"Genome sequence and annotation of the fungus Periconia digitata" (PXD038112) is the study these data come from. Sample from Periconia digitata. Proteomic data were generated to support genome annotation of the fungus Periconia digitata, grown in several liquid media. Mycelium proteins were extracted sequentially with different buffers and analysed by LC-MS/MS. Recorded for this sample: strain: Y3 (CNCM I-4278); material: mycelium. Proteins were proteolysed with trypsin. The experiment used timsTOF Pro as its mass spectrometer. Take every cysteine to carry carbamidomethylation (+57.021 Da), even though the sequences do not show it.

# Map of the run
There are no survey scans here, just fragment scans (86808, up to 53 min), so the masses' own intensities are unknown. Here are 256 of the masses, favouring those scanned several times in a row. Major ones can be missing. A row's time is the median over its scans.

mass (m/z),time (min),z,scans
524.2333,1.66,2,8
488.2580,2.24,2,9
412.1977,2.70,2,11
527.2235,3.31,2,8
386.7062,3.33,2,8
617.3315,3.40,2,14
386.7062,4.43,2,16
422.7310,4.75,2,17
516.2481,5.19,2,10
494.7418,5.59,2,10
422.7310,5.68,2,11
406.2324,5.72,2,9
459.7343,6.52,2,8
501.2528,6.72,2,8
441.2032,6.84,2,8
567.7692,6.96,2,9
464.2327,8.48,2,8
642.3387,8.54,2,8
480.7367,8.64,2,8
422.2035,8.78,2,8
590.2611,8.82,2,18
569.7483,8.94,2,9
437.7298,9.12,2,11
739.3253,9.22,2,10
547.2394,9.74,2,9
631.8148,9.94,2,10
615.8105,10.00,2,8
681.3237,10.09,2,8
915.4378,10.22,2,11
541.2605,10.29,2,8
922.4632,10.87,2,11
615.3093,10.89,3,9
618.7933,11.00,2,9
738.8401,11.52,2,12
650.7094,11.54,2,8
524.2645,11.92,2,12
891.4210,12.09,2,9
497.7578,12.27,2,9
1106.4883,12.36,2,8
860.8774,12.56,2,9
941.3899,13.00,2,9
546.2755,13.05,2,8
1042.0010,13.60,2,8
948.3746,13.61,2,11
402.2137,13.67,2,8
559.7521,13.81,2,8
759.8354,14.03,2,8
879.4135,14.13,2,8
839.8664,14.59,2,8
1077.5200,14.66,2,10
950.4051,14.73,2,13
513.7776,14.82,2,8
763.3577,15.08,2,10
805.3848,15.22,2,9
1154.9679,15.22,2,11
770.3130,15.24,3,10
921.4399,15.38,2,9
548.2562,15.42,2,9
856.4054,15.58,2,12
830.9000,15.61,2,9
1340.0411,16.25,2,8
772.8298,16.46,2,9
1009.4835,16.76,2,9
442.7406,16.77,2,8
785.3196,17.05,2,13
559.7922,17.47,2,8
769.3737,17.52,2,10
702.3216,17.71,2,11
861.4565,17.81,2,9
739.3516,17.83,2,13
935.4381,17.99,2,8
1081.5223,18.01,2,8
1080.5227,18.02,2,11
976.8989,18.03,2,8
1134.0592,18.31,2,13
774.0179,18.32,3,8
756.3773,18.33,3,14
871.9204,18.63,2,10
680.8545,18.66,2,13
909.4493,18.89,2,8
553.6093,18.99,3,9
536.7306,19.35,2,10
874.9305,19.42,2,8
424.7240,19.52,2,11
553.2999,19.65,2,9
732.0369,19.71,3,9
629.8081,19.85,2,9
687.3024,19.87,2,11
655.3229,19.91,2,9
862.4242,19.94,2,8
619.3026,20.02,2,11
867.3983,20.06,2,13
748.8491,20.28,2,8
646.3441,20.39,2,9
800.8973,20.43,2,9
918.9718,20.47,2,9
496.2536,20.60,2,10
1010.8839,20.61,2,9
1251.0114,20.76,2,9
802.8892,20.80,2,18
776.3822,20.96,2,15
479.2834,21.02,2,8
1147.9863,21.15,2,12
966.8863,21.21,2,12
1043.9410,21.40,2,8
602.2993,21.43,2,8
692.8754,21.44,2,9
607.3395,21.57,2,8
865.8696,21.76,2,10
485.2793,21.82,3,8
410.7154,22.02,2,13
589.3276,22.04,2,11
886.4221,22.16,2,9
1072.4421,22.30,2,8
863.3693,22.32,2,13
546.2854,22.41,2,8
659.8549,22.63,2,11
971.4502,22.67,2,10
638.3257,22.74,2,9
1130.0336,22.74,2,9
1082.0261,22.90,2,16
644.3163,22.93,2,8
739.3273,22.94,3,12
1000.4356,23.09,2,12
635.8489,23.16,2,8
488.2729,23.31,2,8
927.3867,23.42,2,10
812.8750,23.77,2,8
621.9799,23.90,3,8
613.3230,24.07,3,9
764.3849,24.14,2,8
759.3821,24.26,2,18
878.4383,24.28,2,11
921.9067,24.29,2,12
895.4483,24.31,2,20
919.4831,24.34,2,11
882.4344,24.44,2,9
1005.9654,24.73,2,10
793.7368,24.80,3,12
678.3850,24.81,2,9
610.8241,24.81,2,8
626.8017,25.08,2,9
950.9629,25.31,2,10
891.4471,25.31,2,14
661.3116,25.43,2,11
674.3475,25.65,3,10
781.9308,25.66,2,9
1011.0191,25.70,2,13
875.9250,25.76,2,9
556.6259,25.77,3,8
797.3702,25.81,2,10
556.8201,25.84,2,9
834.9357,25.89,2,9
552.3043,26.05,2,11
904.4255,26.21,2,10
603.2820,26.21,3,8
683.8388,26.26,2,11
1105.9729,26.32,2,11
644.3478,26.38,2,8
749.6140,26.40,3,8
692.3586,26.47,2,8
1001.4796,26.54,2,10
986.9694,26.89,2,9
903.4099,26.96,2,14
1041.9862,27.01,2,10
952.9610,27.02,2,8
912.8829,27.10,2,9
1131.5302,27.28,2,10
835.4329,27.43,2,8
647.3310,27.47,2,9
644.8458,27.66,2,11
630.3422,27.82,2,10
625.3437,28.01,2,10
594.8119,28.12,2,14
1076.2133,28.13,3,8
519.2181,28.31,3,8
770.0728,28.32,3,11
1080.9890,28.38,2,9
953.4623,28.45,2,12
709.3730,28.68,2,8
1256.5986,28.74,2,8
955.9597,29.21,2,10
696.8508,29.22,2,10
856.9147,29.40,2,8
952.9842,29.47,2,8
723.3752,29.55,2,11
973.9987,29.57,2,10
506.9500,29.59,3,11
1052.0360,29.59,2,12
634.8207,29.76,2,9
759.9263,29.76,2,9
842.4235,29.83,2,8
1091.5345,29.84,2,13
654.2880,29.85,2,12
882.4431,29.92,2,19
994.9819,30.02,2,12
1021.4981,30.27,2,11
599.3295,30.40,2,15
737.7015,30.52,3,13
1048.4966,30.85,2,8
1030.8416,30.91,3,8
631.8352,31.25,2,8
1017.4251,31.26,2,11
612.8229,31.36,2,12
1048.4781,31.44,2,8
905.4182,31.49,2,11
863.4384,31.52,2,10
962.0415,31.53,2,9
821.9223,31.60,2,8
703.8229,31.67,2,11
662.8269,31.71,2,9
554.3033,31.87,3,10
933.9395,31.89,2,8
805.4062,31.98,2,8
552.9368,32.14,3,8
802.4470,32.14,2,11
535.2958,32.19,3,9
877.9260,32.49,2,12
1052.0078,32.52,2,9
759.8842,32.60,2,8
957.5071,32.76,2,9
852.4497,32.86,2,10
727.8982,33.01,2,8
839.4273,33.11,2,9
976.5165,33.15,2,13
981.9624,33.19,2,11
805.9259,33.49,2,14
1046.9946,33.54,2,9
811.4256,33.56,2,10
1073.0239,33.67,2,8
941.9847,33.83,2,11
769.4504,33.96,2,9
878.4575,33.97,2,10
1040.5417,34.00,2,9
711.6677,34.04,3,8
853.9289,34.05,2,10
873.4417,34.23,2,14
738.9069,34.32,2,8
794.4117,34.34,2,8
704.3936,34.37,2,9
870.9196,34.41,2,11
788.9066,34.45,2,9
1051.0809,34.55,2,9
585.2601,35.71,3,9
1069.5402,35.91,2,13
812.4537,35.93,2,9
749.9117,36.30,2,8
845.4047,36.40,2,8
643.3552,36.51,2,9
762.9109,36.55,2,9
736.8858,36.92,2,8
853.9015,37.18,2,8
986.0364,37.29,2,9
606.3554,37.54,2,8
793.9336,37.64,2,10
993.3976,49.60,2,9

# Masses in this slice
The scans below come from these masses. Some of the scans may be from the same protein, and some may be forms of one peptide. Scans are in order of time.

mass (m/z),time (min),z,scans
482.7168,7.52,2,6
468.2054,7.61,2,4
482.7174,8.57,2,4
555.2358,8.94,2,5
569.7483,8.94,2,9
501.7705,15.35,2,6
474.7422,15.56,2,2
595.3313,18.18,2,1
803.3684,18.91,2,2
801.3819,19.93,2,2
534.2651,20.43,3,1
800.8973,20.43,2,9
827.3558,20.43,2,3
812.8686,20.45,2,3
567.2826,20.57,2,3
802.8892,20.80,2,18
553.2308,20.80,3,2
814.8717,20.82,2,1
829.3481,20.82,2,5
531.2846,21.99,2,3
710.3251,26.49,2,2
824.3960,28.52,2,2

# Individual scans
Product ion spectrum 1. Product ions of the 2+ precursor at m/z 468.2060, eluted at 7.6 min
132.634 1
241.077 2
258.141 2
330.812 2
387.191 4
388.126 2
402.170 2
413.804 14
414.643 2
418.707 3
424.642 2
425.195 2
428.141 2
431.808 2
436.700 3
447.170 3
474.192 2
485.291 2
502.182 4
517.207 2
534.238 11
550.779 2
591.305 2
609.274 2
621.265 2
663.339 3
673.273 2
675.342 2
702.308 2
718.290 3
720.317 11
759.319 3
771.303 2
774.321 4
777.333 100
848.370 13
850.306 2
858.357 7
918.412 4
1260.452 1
Annotation: 258.141 = y2-H2O; 387.191 = y3-H2O; 402.170 = b4; 517.207 = y4-NH3; 534.238 = y4; 702.308 = y5-H2O; 720.317 = y5; 759.319 = y6-H2O; 771.303 = b7-H2O; 777.333 = y6; 848.370 = y7
Sequence: SAGWEEEK (0.99)
Protein: Uncharacterized protein (PDIGIT_LOCUS7175, A0A9W4UFV2)

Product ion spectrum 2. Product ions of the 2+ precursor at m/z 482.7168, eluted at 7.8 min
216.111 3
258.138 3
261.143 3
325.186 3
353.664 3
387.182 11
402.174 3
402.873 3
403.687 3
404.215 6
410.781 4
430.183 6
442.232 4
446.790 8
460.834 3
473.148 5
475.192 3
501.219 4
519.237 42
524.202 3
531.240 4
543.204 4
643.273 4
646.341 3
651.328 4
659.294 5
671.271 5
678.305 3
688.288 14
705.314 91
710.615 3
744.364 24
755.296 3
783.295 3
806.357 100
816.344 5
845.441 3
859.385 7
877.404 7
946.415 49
Annotation: 387.182 = y3-NH3; 403.687 = y6(2+); 404.215 = y3; 519.237 = y4; 671.271 = b6-H2O; 688.288 = y5-NH3; 705.314 = y5; 806.357 = y6; 859.385 = y7-H2O; 877.404 = y7
Sequence: SATWDQEK (0.99)
Protein: Uncharacterized protein (PDIGIT_LOCUS7175, A0A9W4UFV2)

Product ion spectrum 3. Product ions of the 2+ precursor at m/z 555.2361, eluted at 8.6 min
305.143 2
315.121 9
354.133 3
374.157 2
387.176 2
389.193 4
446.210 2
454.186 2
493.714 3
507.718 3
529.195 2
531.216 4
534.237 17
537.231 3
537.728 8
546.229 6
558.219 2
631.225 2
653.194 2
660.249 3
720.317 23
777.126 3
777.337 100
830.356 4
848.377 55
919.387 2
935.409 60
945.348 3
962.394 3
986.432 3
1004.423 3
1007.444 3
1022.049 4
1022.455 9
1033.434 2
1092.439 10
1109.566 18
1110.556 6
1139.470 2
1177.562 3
Against scan 1, the neutral mass is about 174.06 Da heavier. Shared peaks include that scan's y4, y5, y6 and y7.
Annotation: 534.237 = y4; 546.229 = precursor-H2O(2+); 720.317 = y5; 777.337 = y6; 830.356 = y7-H2O; 848.377 = y7; 935.409 = y8; 945.348 = b9-H2O; 1004.423 = y9-H2O
Sequence: SSSAGWEEEK (0.99)
Protein: Uncharacterized protein (PDIGIT_LOCUS7175, A0A9W4UFV2)

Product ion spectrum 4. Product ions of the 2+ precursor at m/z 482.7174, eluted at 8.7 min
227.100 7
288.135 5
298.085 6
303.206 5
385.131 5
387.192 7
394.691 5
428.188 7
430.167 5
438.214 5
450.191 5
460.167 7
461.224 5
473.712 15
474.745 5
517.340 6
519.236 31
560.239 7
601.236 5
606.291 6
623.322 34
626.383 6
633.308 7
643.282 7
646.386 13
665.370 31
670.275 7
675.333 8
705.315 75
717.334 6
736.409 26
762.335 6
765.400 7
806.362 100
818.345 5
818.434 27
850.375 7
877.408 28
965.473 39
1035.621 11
The same precursor as scan 2. Shared peaks include scan 2's y4, y5, y6 and y7.
Annotation: 428.188 = b4-H2O; 430.167 = internal WDQ; 473.712 = precursor-H2O(2+); 519.236 = y4; 705.315 = y5; 806.362 = y6; 877.408 = y7
Sequence: SATWDQEK (0.99)
Protein: Uncharacterized protein (PDIGIT_LOCUS7175, A0A9W4UFV2)

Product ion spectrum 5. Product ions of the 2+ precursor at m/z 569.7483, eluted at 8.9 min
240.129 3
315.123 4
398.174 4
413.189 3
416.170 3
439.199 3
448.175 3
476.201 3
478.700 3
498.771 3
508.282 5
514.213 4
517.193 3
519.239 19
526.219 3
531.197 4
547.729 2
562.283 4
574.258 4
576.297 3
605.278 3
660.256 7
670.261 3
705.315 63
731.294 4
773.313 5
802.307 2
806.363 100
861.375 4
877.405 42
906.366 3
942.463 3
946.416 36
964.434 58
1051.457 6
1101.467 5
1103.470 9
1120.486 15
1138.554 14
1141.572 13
Against scan 4, the neutral mass is about 174.06 Da heavier. Recurring here: that scan's y4, y5, y6 and y7.
Annotation: 315.123 = b4-H2O; 416.170 = b5-H2O; 439.199 = y7(2+); 519.239 = y4; 705.315 = y5; 806.363 = y6; 877.405 = y7; 946.416 = y8-H2O; 964.434 = y8; 1051.457 = y9
Sequence: SSSATWDQEK (0.99)
Protein: Uncharacterized protein (PDIGIT_LOCUS7175, A0A9W4UFV2)

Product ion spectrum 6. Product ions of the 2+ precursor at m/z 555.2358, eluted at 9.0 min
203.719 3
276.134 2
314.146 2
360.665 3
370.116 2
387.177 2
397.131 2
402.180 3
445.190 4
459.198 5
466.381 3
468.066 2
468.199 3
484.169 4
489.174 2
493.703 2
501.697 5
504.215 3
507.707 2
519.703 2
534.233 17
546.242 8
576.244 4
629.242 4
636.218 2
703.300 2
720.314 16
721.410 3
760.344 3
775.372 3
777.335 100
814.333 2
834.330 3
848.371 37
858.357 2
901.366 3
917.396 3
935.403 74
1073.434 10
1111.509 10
Same precursor as scan 3 and at about the same time. Recurring here: that scan's y4, y5, y6, y7 and y8.
Annotation: 360.665 = y5(2+); 387.177 = y3-H2O; 459.198 = y8-H2O(2+); 468.199 = y8(2+); 534.233 = y4; 546.242 = precursor-H2O(2+); 576.244 = b6; 703.300 = y5-NH3; 720.314 = y5; 777.335 = y6; 834.330 = b8; 848.371 = y7; 917.396 = y8-H2O; 935.403 = y8
Sequence: SSSAGWEEEK (0.99)
Protein: Uncharacterized protein (PDIGIT_LOCUS7175, A0A9W4UFV2)

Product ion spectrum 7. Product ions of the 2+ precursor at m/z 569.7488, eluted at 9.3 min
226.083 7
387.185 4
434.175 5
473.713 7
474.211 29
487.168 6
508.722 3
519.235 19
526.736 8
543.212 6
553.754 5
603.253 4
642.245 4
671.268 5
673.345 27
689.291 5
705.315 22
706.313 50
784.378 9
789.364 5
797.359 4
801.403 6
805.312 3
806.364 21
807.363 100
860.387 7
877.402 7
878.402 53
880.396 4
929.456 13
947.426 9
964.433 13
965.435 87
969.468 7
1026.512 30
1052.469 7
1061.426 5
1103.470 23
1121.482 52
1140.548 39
Same precursor as scan 5 and at about the same time. Shared peaks include scan 5's y4, y5, y6, y7 and y8.
Annotation: 387.185 = y3-NH3; 473.713 = y8-H2O(2+); 474.211 = y8-NH3(2+); 519.235 = y4; 705.315 = y5; 806.364 = y6; 877.402 = y7; 964.433 = y8
Sequence: SSSATWDQEK (0.99)
Protein: Uncharacterized protein (PDIGIT_LOCUS7175, A0A9W4UFV2)

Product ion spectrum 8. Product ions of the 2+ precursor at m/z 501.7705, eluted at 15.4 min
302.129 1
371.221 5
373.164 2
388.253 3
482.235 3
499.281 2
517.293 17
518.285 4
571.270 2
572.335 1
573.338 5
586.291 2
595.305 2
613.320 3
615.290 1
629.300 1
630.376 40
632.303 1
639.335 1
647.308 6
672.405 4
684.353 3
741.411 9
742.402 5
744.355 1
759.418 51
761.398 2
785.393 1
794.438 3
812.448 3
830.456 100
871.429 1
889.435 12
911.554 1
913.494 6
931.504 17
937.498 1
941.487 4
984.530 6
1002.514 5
Annotation: 371.221 = y3-NH3; 373.164 = b4; 388.253 = y3; 499.281 = y4-H2O; 517.293 = y4; 615.290 = b6; 630.376 = y5; 741.411 = y6-H2O; 759.418 = y6; 812.448 = y7-H2O; 830.456 = y7; 913.494 = y8-H2O; 931.504 = y8
Sequence: ATAELEQLK (0.99)
Protein: Uncharacterized protein (PDIGIT_LOCUS7175, A0A9W4UFV2)

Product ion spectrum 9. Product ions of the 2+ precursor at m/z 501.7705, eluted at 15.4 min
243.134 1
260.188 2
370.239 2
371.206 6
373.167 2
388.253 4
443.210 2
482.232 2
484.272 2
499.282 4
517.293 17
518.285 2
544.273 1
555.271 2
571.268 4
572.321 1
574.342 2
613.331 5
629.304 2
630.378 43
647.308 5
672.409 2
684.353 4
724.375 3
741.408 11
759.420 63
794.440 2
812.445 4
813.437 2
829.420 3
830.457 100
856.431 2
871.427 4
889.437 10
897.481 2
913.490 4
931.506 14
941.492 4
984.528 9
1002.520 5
Same precursor as scan 8 and at about the same time. Recurring here: scan 8's b4, y3, y4, y5, y6, y7 and y8.
Annotation: 243.134 = internal EL; 371.206 = y6-H2O(2+); 373.167 = b4; 388.253 = y3; 443.210 = internal AELE; 484.272 = internal LEQL; 499.282 = y4-H2O; 517.293 = y4; 630.378 = y5; 741.408 = y6-H2O; 759.420 = y6; 812.445 = y7-H2O; 813.437 = y7-NH3; 830.457 = y7; 856.431 = b8; 913.490 = y8-H2O; 931.506 = y8
Sequence: ATAELEQLK (0.99)
Protein: Uncharacterized protein (PDIGIT_LOCUS7175, A0A9W4UFV2)

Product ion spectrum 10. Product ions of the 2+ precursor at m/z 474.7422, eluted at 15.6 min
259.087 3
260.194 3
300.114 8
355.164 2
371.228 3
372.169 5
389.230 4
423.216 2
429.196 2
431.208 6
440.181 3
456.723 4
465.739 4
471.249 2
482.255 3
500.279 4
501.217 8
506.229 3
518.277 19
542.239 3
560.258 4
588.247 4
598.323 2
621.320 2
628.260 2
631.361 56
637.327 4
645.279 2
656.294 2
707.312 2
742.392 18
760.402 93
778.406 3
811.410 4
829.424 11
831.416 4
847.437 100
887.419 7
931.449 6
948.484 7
Annotation: 260.194 = y2; 300.114 = b3-H2O; 371.228 = y3-H2O; 389.230 = y3; 431.208 = b4; 465.739 = precursor-H2O(2+); 501.217 = internal ELEE; 518.277 = y4; 542.239 = b5-H2O; 560.258 = b5; 631.361 = y5; 742.392 = y6-H2O; 760.402 = y6; 829.424 = y7-H2O; 847.437 = y7; 948.484 = precursor
Sequence: TSELEELK (0.99)
Protein: Uncharacterized protein (PDIGIT_LOCUS7175, A0A9W4UFV2)

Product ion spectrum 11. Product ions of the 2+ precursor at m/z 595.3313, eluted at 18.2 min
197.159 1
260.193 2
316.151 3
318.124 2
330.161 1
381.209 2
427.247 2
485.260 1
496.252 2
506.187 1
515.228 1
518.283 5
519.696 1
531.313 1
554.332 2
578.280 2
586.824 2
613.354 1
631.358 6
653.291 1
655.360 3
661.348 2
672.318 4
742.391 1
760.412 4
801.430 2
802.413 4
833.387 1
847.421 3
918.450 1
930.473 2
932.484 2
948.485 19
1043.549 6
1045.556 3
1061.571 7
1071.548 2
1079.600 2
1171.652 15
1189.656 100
Relative to scan 10, this peptide measures about 241.18 Da heavier. The peaks in common include that scan's y2, y4, y5, y6 and y7. Shifted by that mass: that scan's b5 to 801.430 (b7 here).
Annotation: 260.193 = y2; 485.260 = internal LEEL; 518.283 = y4; 586.824 = precursor-NH3(2+); 613.354 = y5-H2O; 631.358 = y5; 655.360 = b6-NH3; 742.391 = y6-H2O; 760.412 = y6; 801.430 = b7; 847.421 = y7; 930.473 = b8; 948.485 = y8; 1043.549 = b9; 1061.571 = y9; 1189.656 = precursor
Sequence: KLTSELEELK (0.99)
Protein: Uncharacterized protein (PDIGIT_LOCUS7175, A0A9W4UFV2)

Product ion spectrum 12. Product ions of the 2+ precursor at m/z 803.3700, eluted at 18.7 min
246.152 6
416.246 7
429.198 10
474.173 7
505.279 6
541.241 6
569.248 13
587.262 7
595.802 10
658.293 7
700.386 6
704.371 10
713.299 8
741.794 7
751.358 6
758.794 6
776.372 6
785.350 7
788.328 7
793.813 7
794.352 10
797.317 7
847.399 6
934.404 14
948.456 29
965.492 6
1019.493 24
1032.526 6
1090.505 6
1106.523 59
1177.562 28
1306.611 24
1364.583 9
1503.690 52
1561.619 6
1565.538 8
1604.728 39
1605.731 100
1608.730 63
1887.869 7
Annotation: 429.198 = b4; 569.248 = b6-H2O; 587.262 = b6; 658.293 = b7; 948.456 = y9; 1019.493 = y10; 1106.523 = y11; 1177.562 = y12; 1306.611 = y13
Sequence: ADLEASAN[Deamidated]ELSTAQGK (0.70); else ADLEASANELSTAQ[Deamidated]GK (0.10)
Protein: Uncharacterized protein (PDIGIT_LOCUS7175, A0A9W4UFV2), if the peptide is right

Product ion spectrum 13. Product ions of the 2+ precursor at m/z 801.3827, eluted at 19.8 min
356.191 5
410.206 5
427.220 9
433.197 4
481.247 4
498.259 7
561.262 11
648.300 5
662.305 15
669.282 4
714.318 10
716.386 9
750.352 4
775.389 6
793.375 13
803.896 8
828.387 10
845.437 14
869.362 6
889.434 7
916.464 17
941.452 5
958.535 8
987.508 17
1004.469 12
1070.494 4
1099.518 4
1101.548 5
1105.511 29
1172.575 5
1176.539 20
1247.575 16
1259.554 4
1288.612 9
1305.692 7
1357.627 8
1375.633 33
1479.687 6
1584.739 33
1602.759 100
Annotation: 669.282 = b7-NH3; 716.386 = y7; 828.387 = y8-NH3; 845.437 = y8; 869.362 = b9-NH3; 916.464 = y9; 987.508 = y10; 1070.494 = b11; 1101.548 = y11; 1172.575 = y12
Sequence: SNLDANAAELAN[Deamidated]AQAK (0.70); else SNLDANAAELANAQ[Deamidated]AK (0.10)
Protein: Uncharacterized protein (PDIGIT_LOCUS7175, A0A9W4UFV2)

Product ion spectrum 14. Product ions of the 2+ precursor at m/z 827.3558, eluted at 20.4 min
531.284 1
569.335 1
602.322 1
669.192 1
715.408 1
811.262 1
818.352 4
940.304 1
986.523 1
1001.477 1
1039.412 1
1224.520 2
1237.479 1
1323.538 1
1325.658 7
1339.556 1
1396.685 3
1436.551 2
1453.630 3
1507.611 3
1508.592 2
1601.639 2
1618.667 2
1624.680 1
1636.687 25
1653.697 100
Annotation: 531.284 = y5; 602.322 = y6; 715.408 = y7; 818.352 = precursor-H2O(2+); 986.523 = y10; 1237.479 = b12; 1339.556 = y13; 1436.551 = b14; 1507.611 = b15; 1653.697 = precursor
Sequence: SNLDANAAELANAQAK with an iron(III) ion in place of three protons (+52.911 Da); the site is not settled (0.40)
Protein: Uncharacterized protein (PDIGIT_LOCUS7175, A0A9W4UFV2), if the peptide is right

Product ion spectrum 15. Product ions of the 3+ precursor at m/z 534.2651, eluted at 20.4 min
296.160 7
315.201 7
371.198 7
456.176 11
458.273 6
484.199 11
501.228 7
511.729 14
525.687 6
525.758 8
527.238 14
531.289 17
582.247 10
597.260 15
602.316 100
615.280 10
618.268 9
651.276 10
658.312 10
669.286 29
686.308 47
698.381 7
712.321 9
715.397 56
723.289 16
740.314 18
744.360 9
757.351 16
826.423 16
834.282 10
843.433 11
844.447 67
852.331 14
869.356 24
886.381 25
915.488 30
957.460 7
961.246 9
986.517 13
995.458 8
Annotation: 484.199 = b5-NH3; 501.228 = b5; 531.289 = y5; 597.260 = b6-H2O; 602.316 = y6; 615.280 = b6; 658.312 = a7; 669.286 = b7-NH3; 686.308 = b7; 698.381 = y7-NH3; 715.397 = y7; 740.314 = b8-NH3; 757.351 = b8; 844.447 = y8; 869.356 = b9-NH3; 886.381 = b9; 915.488 = y9; 986.517 = y10
Sequence: SNLDANAAELANAQAK (0.90)
Protein: Uncharacterized protein (PDIGIT_LOCUS7175, A0A9W4UFV2)

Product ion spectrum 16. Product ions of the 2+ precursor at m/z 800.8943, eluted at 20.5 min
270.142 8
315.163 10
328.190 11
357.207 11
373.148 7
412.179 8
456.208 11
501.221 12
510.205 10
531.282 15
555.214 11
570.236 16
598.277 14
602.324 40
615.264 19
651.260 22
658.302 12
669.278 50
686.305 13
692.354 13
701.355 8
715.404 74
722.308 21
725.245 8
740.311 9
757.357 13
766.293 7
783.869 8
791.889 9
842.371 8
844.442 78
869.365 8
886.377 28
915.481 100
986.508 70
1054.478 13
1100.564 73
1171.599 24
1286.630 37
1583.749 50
The same neutral mass as scan 15, at another charge and at about the same time. Recurring here: that scan's b8, b9, y5, y6, y7, y8, y9 and y10.
Annotation: 315.163 = b3; 412.179 = b4-H2O; 501.221 = b5; 531.282 = y5; 602.324 = y6; 615.264 = b6; 669.278 = b7-NH3; 686.305 = b7; 715.404 = y7; 740.311 = b8-NH3; 757.357 = b8; 791.889 = precursor-H2O(2+); 844.442 = y8; 869.365 = b9-NH3; 886.377 = b9; 915.481 = y9; 986.508 = y10; 1100.564 = y11; 1171.599 = y12; 1286.630 = y13
Sequence: SNLDANAAELANAQAK (0.99)
Protein: Uncharacterized protein (PDIGIT_LOCUS7175, A0A9W4UFV2)

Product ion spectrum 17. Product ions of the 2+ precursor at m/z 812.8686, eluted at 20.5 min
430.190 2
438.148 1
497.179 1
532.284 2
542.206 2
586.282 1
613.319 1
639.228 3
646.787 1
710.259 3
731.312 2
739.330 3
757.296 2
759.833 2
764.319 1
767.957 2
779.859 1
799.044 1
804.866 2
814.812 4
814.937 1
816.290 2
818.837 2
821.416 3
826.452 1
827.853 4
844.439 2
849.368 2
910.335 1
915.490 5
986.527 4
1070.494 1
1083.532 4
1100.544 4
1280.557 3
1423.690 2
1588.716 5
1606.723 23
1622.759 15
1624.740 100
Annotation: 639.228 = b6; 646.787 = y13-H2O(2+); 710.259 = b7; 826.452 = y8-H2O; 844.439 = y8; 910.335 = b9; 915.490 = y9; 986.527 = y10; 1083.532 = y11-NH3; 1100.544 = y11; 1423.690 = y14; 1624.740 = precursor
Sequence: SNLDANAAELANAQAK and an aluminium ion in place of three protons (+23.958 Da), position not fixed by the fragments (0.40)
Protein: Uncharacterized protein (PDIGIT_LOCUS7175, A0A9W4UFV2), if the peptide is right

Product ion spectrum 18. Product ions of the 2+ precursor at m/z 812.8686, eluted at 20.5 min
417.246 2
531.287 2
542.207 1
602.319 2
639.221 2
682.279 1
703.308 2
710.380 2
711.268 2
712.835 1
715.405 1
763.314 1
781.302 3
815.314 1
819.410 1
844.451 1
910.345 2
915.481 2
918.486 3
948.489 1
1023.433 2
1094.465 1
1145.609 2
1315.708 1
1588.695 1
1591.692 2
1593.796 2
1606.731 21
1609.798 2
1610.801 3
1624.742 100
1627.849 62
Annotation: 417.246 = y4; 531.287 = y5; 602.319 = y6; 639.221 = b6; 715.405 = y7; 781.302 = b8; 844.451 = y8; 910.345 = b9; 915.481 = y9; 1023.433 = b10; 1094.465 = b11; 1624.742 = precursor
Sequence: SNLDANAAELANAQAK, carrying an aluminium ion in place of three protons (+23.958 Da) at an undetermined site (0.40)
Protein: Uncharacterized protein (PDIGIT_LOCUS7175, A0A9W4UFV2), if the peptide is right

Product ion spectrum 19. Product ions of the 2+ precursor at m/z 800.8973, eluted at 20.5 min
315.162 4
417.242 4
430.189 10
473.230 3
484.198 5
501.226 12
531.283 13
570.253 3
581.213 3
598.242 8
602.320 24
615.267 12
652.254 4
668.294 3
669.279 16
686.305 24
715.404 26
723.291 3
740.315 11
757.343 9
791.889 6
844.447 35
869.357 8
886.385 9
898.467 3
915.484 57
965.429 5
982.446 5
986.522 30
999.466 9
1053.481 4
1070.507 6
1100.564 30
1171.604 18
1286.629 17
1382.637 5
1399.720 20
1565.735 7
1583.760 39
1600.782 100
Same precursor as scan 16 and at about the same time. The peaks in common include that scan's y6, y7, y8, y9, y10, y11, y12 and y13.
Annotation: 315.162 = b3; 417.242 = y4; 430.189 = b4; 473.230 = a5; 484.198 = b5-NH3; 501.226 = b5; 531.283 = y5; 598.242 = b6-NH3; 602.320 = y6; 615.267 = b6; 668.294 = b7-H2O; 669.279 = b7-NH3; 686.305 = b7; 715.404 = y7; 740.315 = b8-NH3; 757.343 = b8; 791.889 = precursor-H2O(2+); 844.447 = y8; 869.357 = b9-NH3; 886.385 = b9; 898.467 = y9-NH3; 915.484 = y9; 982.446 = b10-NH3; 986.522 = y10; 999.466 = b10; 1053.481 = b11-NH3; 1070.507 = b11; 1100.564 = y11; 1171.604 = y12; 1286.629 = y13; 1399.720 = y14; 1600.782 = precursor
Sequence: SNLDANAAELANAQAK (0.99)
Protein: Uncharacterized protein (PDIGIT_LOCUS7175, A0A9W4UFV2)

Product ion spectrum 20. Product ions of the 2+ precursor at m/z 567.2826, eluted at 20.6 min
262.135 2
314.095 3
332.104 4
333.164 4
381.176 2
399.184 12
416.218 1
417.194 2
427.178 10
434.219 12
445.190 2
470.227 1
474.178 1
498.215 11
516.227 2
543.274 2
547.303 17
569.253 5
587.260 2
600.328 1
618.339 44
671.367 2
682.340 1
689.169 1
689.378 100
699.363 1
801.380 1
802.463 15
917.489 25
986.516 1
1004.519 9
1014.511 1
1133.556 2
Annotation: 262.135 = y2; 314.095 = b3-H2O; 332.104 = b3; 416.218 = y4-H2O; 417.194 = y4-NH3; 427.178 = b4-H2O; 434.219 = y4; 445.190 = b4; 498.215 = b5-H2O; 516.227 = b5; 547.303 = y5; 569.253 = b6-H2O; 587.260 = b6; 600.328 = y6-H2O; 618.339 = y6; 671.367 = y7-H2O; 682.340 = b7-H2O; 689.378 = y7; 801.380 = b8; 802.463 = y8; 917.489 = y9; 986.516 = y10-H2O; 1004.519 = y10; 1133.556 = precursor
Sequence: ESDIAALTADK (0.99)
Protein: Uncharacterized protein (PDIGIT_LOCUS7175, A0A9W4UFV2)

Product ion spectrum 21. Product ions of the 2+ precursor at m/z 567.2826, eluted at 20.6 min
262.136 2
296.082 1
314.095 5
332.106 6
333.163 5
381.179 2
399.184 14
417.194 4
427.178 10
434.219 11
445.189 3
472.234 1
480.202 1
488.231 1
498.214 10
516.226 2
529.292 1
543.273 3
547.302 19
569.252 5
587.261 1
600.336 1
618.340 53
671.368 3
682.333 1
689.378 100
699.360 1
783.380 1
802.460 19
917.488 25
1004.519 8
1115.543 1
Same precursor as scan 20 and at about the same time. The peaks in common include scan 20's y2, y4, y5, y6, y7, y8, y9 and y10.
Annotation: 262.136 = y2; 314.095 = b3-H2O; 332.106 = b3; 417.194 = y4-NH3; 427.178 = b4-H2O; 434.219 = y4; 445.189 = b4; 488.231 = a5; 498.214 = b5-H2O; 516.226 = b5; 529.292 = y5-H2O; 547.302 = y5; 569.252 = b6-H2O; 587.261 = b6; 600.336 = y6-H2O; 618.340 = y6; 671.368 = y7-H2O; 682.333 = b7-H2O; 689.378 = y7; 783.380 = b8-H2O; 802.460 = y8; 917.488 = y9; 1004.519 = y10
Sequence: ESDIAALTADK (0.99)
Protein: Uncharacterized protein (PDIGIT_LOCUS7175, A0A9W4UFV2)

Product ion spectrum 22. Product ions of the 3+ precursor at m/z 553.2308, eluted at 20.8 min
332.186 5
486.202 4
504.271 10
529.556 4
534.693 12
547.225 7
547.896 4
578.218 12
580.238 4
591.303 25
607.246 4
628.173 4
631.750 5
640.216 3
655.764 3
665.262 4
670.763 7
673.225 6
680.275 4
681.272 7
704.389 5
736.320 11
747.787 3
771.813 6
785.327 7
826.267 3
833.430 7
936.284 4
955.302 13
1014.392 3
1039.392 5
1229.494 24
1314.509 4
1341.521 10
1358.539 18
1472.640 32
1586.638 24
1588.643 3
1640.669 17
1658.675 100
Annotation: 332.186 = y3; 504.271 = y5; 547.225 = precursor-H2O(3+); 591.303 = y6; 670.763 = y13-H2O(2+); 704.389 = y7; 736.320 = y14(2+); 785.327 = y15-NH3(2+); 936.284 = b9-H2O; 1229.494 = y12; 1341.521 = y13-NH3; 1358.539 = y13; 1586.638 = y15
Sequence: ADLEASANELSTAQGK plus an iron(III) ion in place of three protons (+52.911 Da), site not determined (0.40)
Protein: Uncharacterized protein (PDIGIT_LOCUS7175, A0A9W4UFV2), if the peptide is right

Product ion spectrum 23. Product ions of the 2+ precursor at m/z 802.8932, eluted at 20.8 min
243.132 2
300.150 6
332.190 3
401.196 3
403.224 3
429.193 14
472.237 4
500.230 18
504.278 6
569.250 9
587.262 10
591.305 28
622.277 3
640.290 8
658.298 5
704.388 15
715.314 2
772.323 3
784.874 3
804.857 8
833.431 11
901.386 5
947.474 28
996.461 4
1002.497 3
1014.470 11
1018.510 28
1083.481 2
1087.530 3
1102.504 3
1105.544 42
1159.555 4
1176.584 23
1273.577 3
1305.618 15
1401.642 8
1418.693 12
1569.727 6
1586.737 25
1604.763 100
Annotation: 243.132 = internal LE; 300.150 = b3; 332.190 = y3; 403.224 = y4; 429.193 = b4; 472.237 = a5; 500.230 = b5; 504.278 = y5; 569.250 = b6-H2O; 587.262 = b6; 591.305 = y6; 640.290 = b7-H2O; 658.298 = b7; 704.388 = y7; 833.431 = y8; 901.386 = b9; 947.474 = y9; 996.461 = b10-H2O; 1014.470 = b10; 1018.510 = y10; 1083.481 = b11-H2O; 1087.530 = y11-H2O; 1105.544 = y11; 1159.555 = y12-NH3; 1176.584 = y12; 1273.577 = b13; 1305.618 = y13; 1401.642 = b14; 1418.693 = y14; 1604.763 = precursor
Sequence: ADLEASANELSTAQGK (0.99)
Protein: Uncharacterized protein (PDIGIT_LOCUS7175, A0A9W4UFV2)

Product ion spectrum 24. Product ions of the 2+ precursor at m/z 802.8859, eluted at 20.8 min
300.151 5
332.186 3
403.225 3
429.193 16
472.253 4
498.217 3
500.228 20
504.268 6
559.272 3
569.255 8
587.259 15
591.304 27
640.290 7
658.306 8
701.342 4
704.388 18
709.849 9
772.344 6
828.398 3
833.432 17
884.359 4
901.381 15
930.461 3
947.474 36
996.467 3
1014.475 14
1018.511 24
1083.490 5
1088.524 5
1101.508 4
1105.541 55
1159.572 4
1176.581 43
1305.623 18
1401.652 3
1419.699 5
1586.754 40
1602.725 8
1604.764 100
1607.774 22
The same precursor as scan 23 and at about the same time. Shared peaks include scan 23's y6, y7, y8, y9, y10, y11, y12 and y13.
Annotation: 300.151 = b3; 332.186 = y3; 403.225 = y4; 429.193 = b4; 500.228 = b5; 504.268 = y5; 559.272 = a6; 569.255 = b6-H2O; 587.259 = b6; 591.304 = y6; 640.290 = b7-H2O; 658.306 = b7; 701.342 = y14-NH3(2+); 704.388 = y7; 709.849 = y14(2+); 772.344 = b8; 833.432 = y8; 884.359 = b9-NH3; 901.381 = b9; 930.461 = y9-NH3; 947.474 = y9; 996.467 = b10-H2O; 1014.475 = b10; 1018.511 = y10; 1083.490 = b11-H2O; 1088.524 = y11-NH3; 1101.508 = b11; 1105.541 = y11; 1159.572 = y12-NH3; 1176.581 = y12; 1305.623 = y13; 1401.652 = b14; 1604.764 = precursor
Sequence: ADLEASANELSTAQGK (0.99)
Protein: Uncharacterized protein (PDIGIT_LOCUS7175, A0A9W4UFV2)

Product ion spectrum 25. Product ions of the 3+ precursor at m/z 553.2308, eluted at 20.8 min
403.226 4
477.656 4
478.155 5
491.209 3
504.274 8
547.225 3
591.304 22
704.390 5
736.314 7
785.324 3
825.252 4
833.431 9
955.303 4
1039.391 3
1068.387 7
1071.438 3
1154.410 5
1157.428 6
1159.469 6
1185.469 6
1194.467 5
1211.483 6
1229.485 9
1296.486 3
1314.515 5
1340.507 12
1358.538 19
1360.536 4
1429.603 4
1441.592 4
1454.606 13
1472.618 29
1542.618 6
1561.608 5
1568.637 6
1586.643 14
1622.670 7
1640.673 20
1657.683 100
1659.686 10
Annotation: -
Sequence: none found

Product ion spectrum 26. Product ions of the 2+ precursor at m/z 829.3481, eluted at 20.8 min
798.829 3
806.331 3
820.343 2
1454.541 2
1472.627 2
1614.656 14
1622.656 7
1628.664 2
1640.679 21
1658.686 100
Annotation: -
Sequence: none found

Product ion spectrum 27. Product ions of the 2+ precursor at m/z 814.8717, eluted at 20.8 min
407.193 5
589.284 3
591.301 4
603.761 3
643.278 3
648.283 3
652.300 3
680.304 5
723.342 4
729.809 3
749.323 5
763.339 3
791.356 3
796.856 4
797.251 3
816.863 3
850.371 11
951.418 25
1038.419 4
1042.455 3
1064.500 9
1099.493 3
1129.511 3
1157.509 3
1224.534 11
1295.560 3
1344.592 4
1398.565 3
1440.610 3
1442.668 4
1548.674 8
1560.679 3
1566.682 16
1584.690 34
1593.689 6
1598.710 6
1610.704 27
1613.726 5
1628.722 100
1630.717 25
Annotation: 591.301 = y6; 1038.419 = b10; 1042.455 = y10; 1129.511 = y11; 1442.668 = y14; 1628.722 = precursor
Sequence: ADLEASANELSTAQGK and an aluminium ion in place of three protons (+23.958 Da), position not fixed by the fragments (0.40)
Protein: Uncharacterized protein (PDIGIT_LOCUS7175, A0A9W4UFV2), if the peptide is right

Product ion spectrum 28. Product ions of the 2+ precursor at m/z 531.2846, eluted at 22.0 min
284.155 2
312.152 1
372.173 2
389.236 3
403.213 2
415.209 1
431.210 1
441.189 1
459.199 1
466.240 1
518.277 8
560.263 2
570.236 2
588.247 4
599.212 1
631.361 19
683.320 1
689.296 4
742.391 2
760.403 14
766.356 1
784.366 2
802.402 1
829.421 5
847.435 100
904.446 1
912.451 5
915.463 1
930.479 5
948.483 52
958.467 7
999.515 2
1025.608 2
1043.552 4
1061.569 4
Compared with scan 10, the neutral mass is about 113.08 Da heavier. Shared peaks include scan 10's y3, y4, y5, y6 and y7.
Annotation: 284.155 = b3-H2O; 372.173 = internal ELE; 389.236 = y3; 403.213 = a4; 431.210 = b4; 518.277 = y4; 631.361 = y5; 742.391 = y6-H2O; 760.403 = y6; 784.366 = b7-H2O; 829.421 = y7-H2O; 847.435 = y7; 915.463 = b8; 930.479 = y8-H2O; 948.483 = y8; 1061.569 = precursor
Sequence: LTSELEELK (0.99)
Protein: Uncharacterized protein (PDIGIT_LOCUS7175, A0A9W4UFV2)

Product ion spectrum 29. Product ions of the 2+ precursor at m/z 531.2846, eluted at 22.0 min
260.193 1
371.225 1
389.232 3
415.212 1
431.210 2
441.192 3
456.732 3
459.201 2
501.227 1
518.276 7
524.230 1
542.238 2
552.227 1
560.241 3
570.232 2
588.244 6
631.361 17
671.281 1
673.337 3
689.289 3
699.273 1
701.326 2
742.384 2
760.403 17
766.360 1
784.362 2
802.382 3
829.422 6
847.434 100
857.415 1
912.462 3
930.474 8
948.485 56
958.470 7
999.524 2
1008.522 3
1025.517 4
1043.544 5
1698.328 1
The same precursor as scan 28 and at about the same time. Recurring here: scan 28's b4, y3, y4, y5, y6, y7 and y8.
Annotation: 260.193 = y2; 371.225 = y3-H2O; 389.232 = y3; 415.212 = y7-H2O(2+); 431.210 = b4; 518.276 = y4; 631.361 = y5; 673.337 = b6; 742.384 = y6-H2O; 760.403 = y6; 784.362 = b7-H2O; 802.382 = b7; 829.422 = y7-H2O; 847.434 = y7; 930.474 = y8-H2O; 948.485 = y8
Sequence: LTSELEELK (0.99)
Protein: Uncharacterized protein (PDIGIT_LOCUS7175, A0A9W4UFV2)

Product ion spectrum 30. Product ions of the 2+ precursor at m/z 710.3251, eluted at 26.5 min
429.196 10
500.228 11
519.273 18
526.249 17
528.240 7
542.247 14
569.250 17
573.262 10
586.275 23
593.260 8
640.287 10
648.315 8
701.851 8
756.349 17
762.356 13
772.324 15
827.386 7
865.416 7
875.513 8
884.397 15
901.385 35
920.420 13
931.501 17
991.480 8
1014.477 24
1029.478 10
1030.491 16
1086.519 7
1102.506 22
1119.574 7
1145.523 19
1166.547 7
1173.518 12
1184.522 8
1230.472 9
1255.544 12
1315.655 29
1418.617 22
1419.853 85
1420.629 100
Against scan 24, the neutral mass is about 185.12 Da lighter. Recurring here: that scan's b4, b5, b9 and b10. Moved by the same mass: scan 24's y7 to 519.273 (y5 here), y8 to 648.315 (y6 here), y9 to 762.356 (y7 here), y11 to 920.420 (y9 here), y12 to 991.480 (y10 here).
Annotation: 429.196 = b4; 500.228 = b5; 519.273 = y5; 569.250 = b6-H2O; 640.287 = b7-H2O; 648.315 = y6; 762.356 = y7; 901.385 = b9; 920.420 = y9; 991.480 = y10; 1014.477 = b10; 1102.506 = y11-H2O; 1184.522 = b12-H2O
Sequence: ADLEASANELSTAQ (0.90)
Protein: Uncharacterized protein (PDIGIT_LOCUS7175, A0A9W4UFV2)

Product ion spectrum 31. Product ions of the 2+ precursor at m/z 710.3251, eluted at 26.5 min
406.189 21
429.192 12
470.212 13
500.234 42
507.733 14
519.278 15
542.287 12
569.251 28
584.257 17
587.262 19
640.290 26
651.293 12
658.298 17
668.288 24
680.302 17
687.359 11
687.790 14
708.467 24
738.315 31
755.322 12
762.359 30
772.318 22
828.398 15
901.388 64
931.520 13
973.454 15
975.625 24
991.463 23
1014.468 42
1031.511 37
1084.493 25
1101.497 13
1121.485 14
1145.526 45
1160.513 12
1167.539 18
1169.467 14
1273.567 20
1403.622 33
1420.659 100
The same precursor as scan 30 and at about the same time. Recurring here: that scan's b4, b5, b9, b10, y5, y7 and y10.
Annotation: 406.189 = y4; 429.192 = b4; 500.234 = b5; 519.278 = y5; 569.251 = b6-H2O; 587.262 = b6; 640.290 = b7-H2O; 658.298 = b7; 755.322 = b8-NH3; 762.359 = y7; 901.388 = b9; 973.454 = y10-H2O; 991.463 = y10; 1014.468 = b10; 1101.497 = b11; 1273.567 = b13
Sequence: ADLEASANELSTAQ (0.99)
Protein: Uncharacterized protein (PDIGIT_LOCUS7175, A0A9W4UFV2)

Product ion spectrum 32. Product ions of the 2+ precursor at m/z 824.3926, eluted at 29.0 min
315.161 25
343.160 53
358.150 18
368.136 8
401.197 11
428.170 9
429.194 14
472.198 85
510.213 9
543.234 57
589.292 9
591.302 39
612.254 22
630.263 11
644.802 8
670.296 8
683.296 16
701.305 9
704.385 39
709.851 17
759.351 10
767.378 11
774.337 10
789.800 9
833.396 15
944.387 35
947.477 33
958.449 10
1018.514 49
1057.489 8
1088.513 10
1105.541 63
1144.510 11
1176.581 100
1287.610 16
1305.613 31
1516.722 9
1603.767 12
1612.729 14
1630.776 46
Relative to scan 23, this peptide measures about 43.00 Da heavier. Recurring here: scan 23's y6, y7, y9, y10, y11, y12 and y13. Shifted by that mass: that scan's b4 to 472.198, b5 to 543.234, b6 to 630.263, b7 to 701.305, b9 to 944.387.
Annotation: 315.161 = a3; 343.160 = b3; 401.197 = internal LEAS; 429.194 = internal DLEA; 472.198 = b4; 543.234 = b5; 591.302 = y6; 612.254 = b6-H2O; 630.263 = b6; 644.802 = y13-NH3(2+); 683.296 = b7-H2O; 701.305 = b7; 704.385 = y7; 709.851 = y14(2+); 767.378 = y15(2+); 944.387 = b9; 947.477 = y9; 1018.514 = y10; 1057.489 = b10; 1088.513 = y11-NH3; 1105.541 = y11; 1144.510 = b11; 1176.581 = y12; 1287.610 = y13-H2O; 1305.613 = y13; 1516.722 = y15-NH3
Sequence: [Carbamyl]-ADLEASANELSTAQGK (0.90)
Protein: Uncharacterized protein (PDIGIT_LOCUS7175, A0A9W4UFV2)

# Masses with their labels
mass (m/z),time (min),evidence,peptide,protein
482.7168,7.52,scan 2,SATWDQEK,Uncharacterized protein (A0A9W4UFV2)
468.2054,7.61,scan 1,SAGWEEEK,Uncharacterized protein (A0A9W4UFV2)
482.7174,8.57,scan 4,SATWDQEK,Uncharacterized protein (A0A9W4UFV2)
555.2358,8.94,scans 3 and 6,SSSAGWEEEK,Uncharacterized protein (A0A9W4UFV2)
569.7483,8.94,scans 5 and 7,SSSATWDQEK,Uncharacterized protein (A0A9W4UFV2)
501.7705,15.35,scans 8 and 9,ATAELEQLK,Uncharacterized protein (A0A9W4UFV2)
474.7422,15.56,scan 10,TSELEELK,Uncharacterized protein (A0A9W4UFV2)
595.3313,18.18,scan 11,KLTSELEELK,Uncharacterized protein (A0A9W4UFV2)
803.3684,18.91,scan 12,ADLEASAN[Deamidated]ELSTAQGK (uncertain),"Uncharacterized protein (A0A9W4UFV2), if the peptide is right"
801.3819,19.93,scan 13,SNLDANAAELAN[Deamidated]AQAK (site uncertain),Uncharacterized protein (A0A9W4UFV2)
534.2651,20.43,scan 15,SNLDANAAELANAQAK,Uncharacterized protein (A0A9W4UFV2)
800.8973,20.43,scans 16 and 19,SNLDANAAELANAQAK,Uncharacterized protein (A0A9W4UFV2)
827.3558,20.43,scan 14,SNLDANAAELANAQAK + an iron(III) ion in place of three protons (+52.911 Da) (site open) (only a guess),"Uncharacterized protein (A0A9W4UFV2), if the peptide is right"
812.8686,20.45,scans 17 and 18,SNLDANAAELANAQAK with an aluminium ion in place of three protons (+23.958 Da) (unlocalised) (only a guess),"Uncharacterized protein (A0A9W4UFV2), if the peptide is right"
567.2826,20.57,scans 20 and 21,ESDIAALTADK,Uncharacterized protein (A0A9W4UFV2)
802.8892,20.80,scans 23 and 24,ADLEASANELSTAQGK,Uncharacterized protein (A0A9W4UFV2)
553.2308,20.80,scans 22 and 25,"ADLEASANELSTAQGK and an iron(III) ion in place of three protons (+52.911 Da), position not fixed by the fragments (only a guess)","Uncharacterized protein (A0A9W4UFV2), if the peptide is right"
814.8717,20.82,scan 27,"ADLEASANELSTAQGK, carrying an aluminium ion in place of three protons (+23.958 Da) at an undetermined site (only a guess)","Uncharacterized protein (A0A9W4UFV2), if the peptide is right"
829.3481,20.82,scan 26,unassigned,-
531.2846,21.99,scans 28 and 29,LTSELEELK,Uncharacterized protein (A0A9W4UFV2)
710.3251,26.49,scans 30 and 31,ADLEASANELSTAQ,Uncharacterized protein (A0A9W4UFV2)
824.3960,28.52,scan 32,[Carbamyl]-ADLEASANELSTAQGK,Uncharacterized protein (A0A9W4UFV2)

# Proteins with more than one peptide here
- Scans 1, 2, 3, 4, 5, 6, 7, 8, 9, 10, 11, 13, 15, 16, 19, 20, 21, 23, 24, 28, 29, 30, 31 and 32: 12 peptides of Uncharacterized protein (PDIGIT_LOCUS7175, A0A9W4UFV2). These scans cover residues 401-408, 421-431, 441-459, 477-496, 503-518 and 544-559 of its 1320 residues. Scans 12, 14, 17, 18, 22 and 27 may belong here too.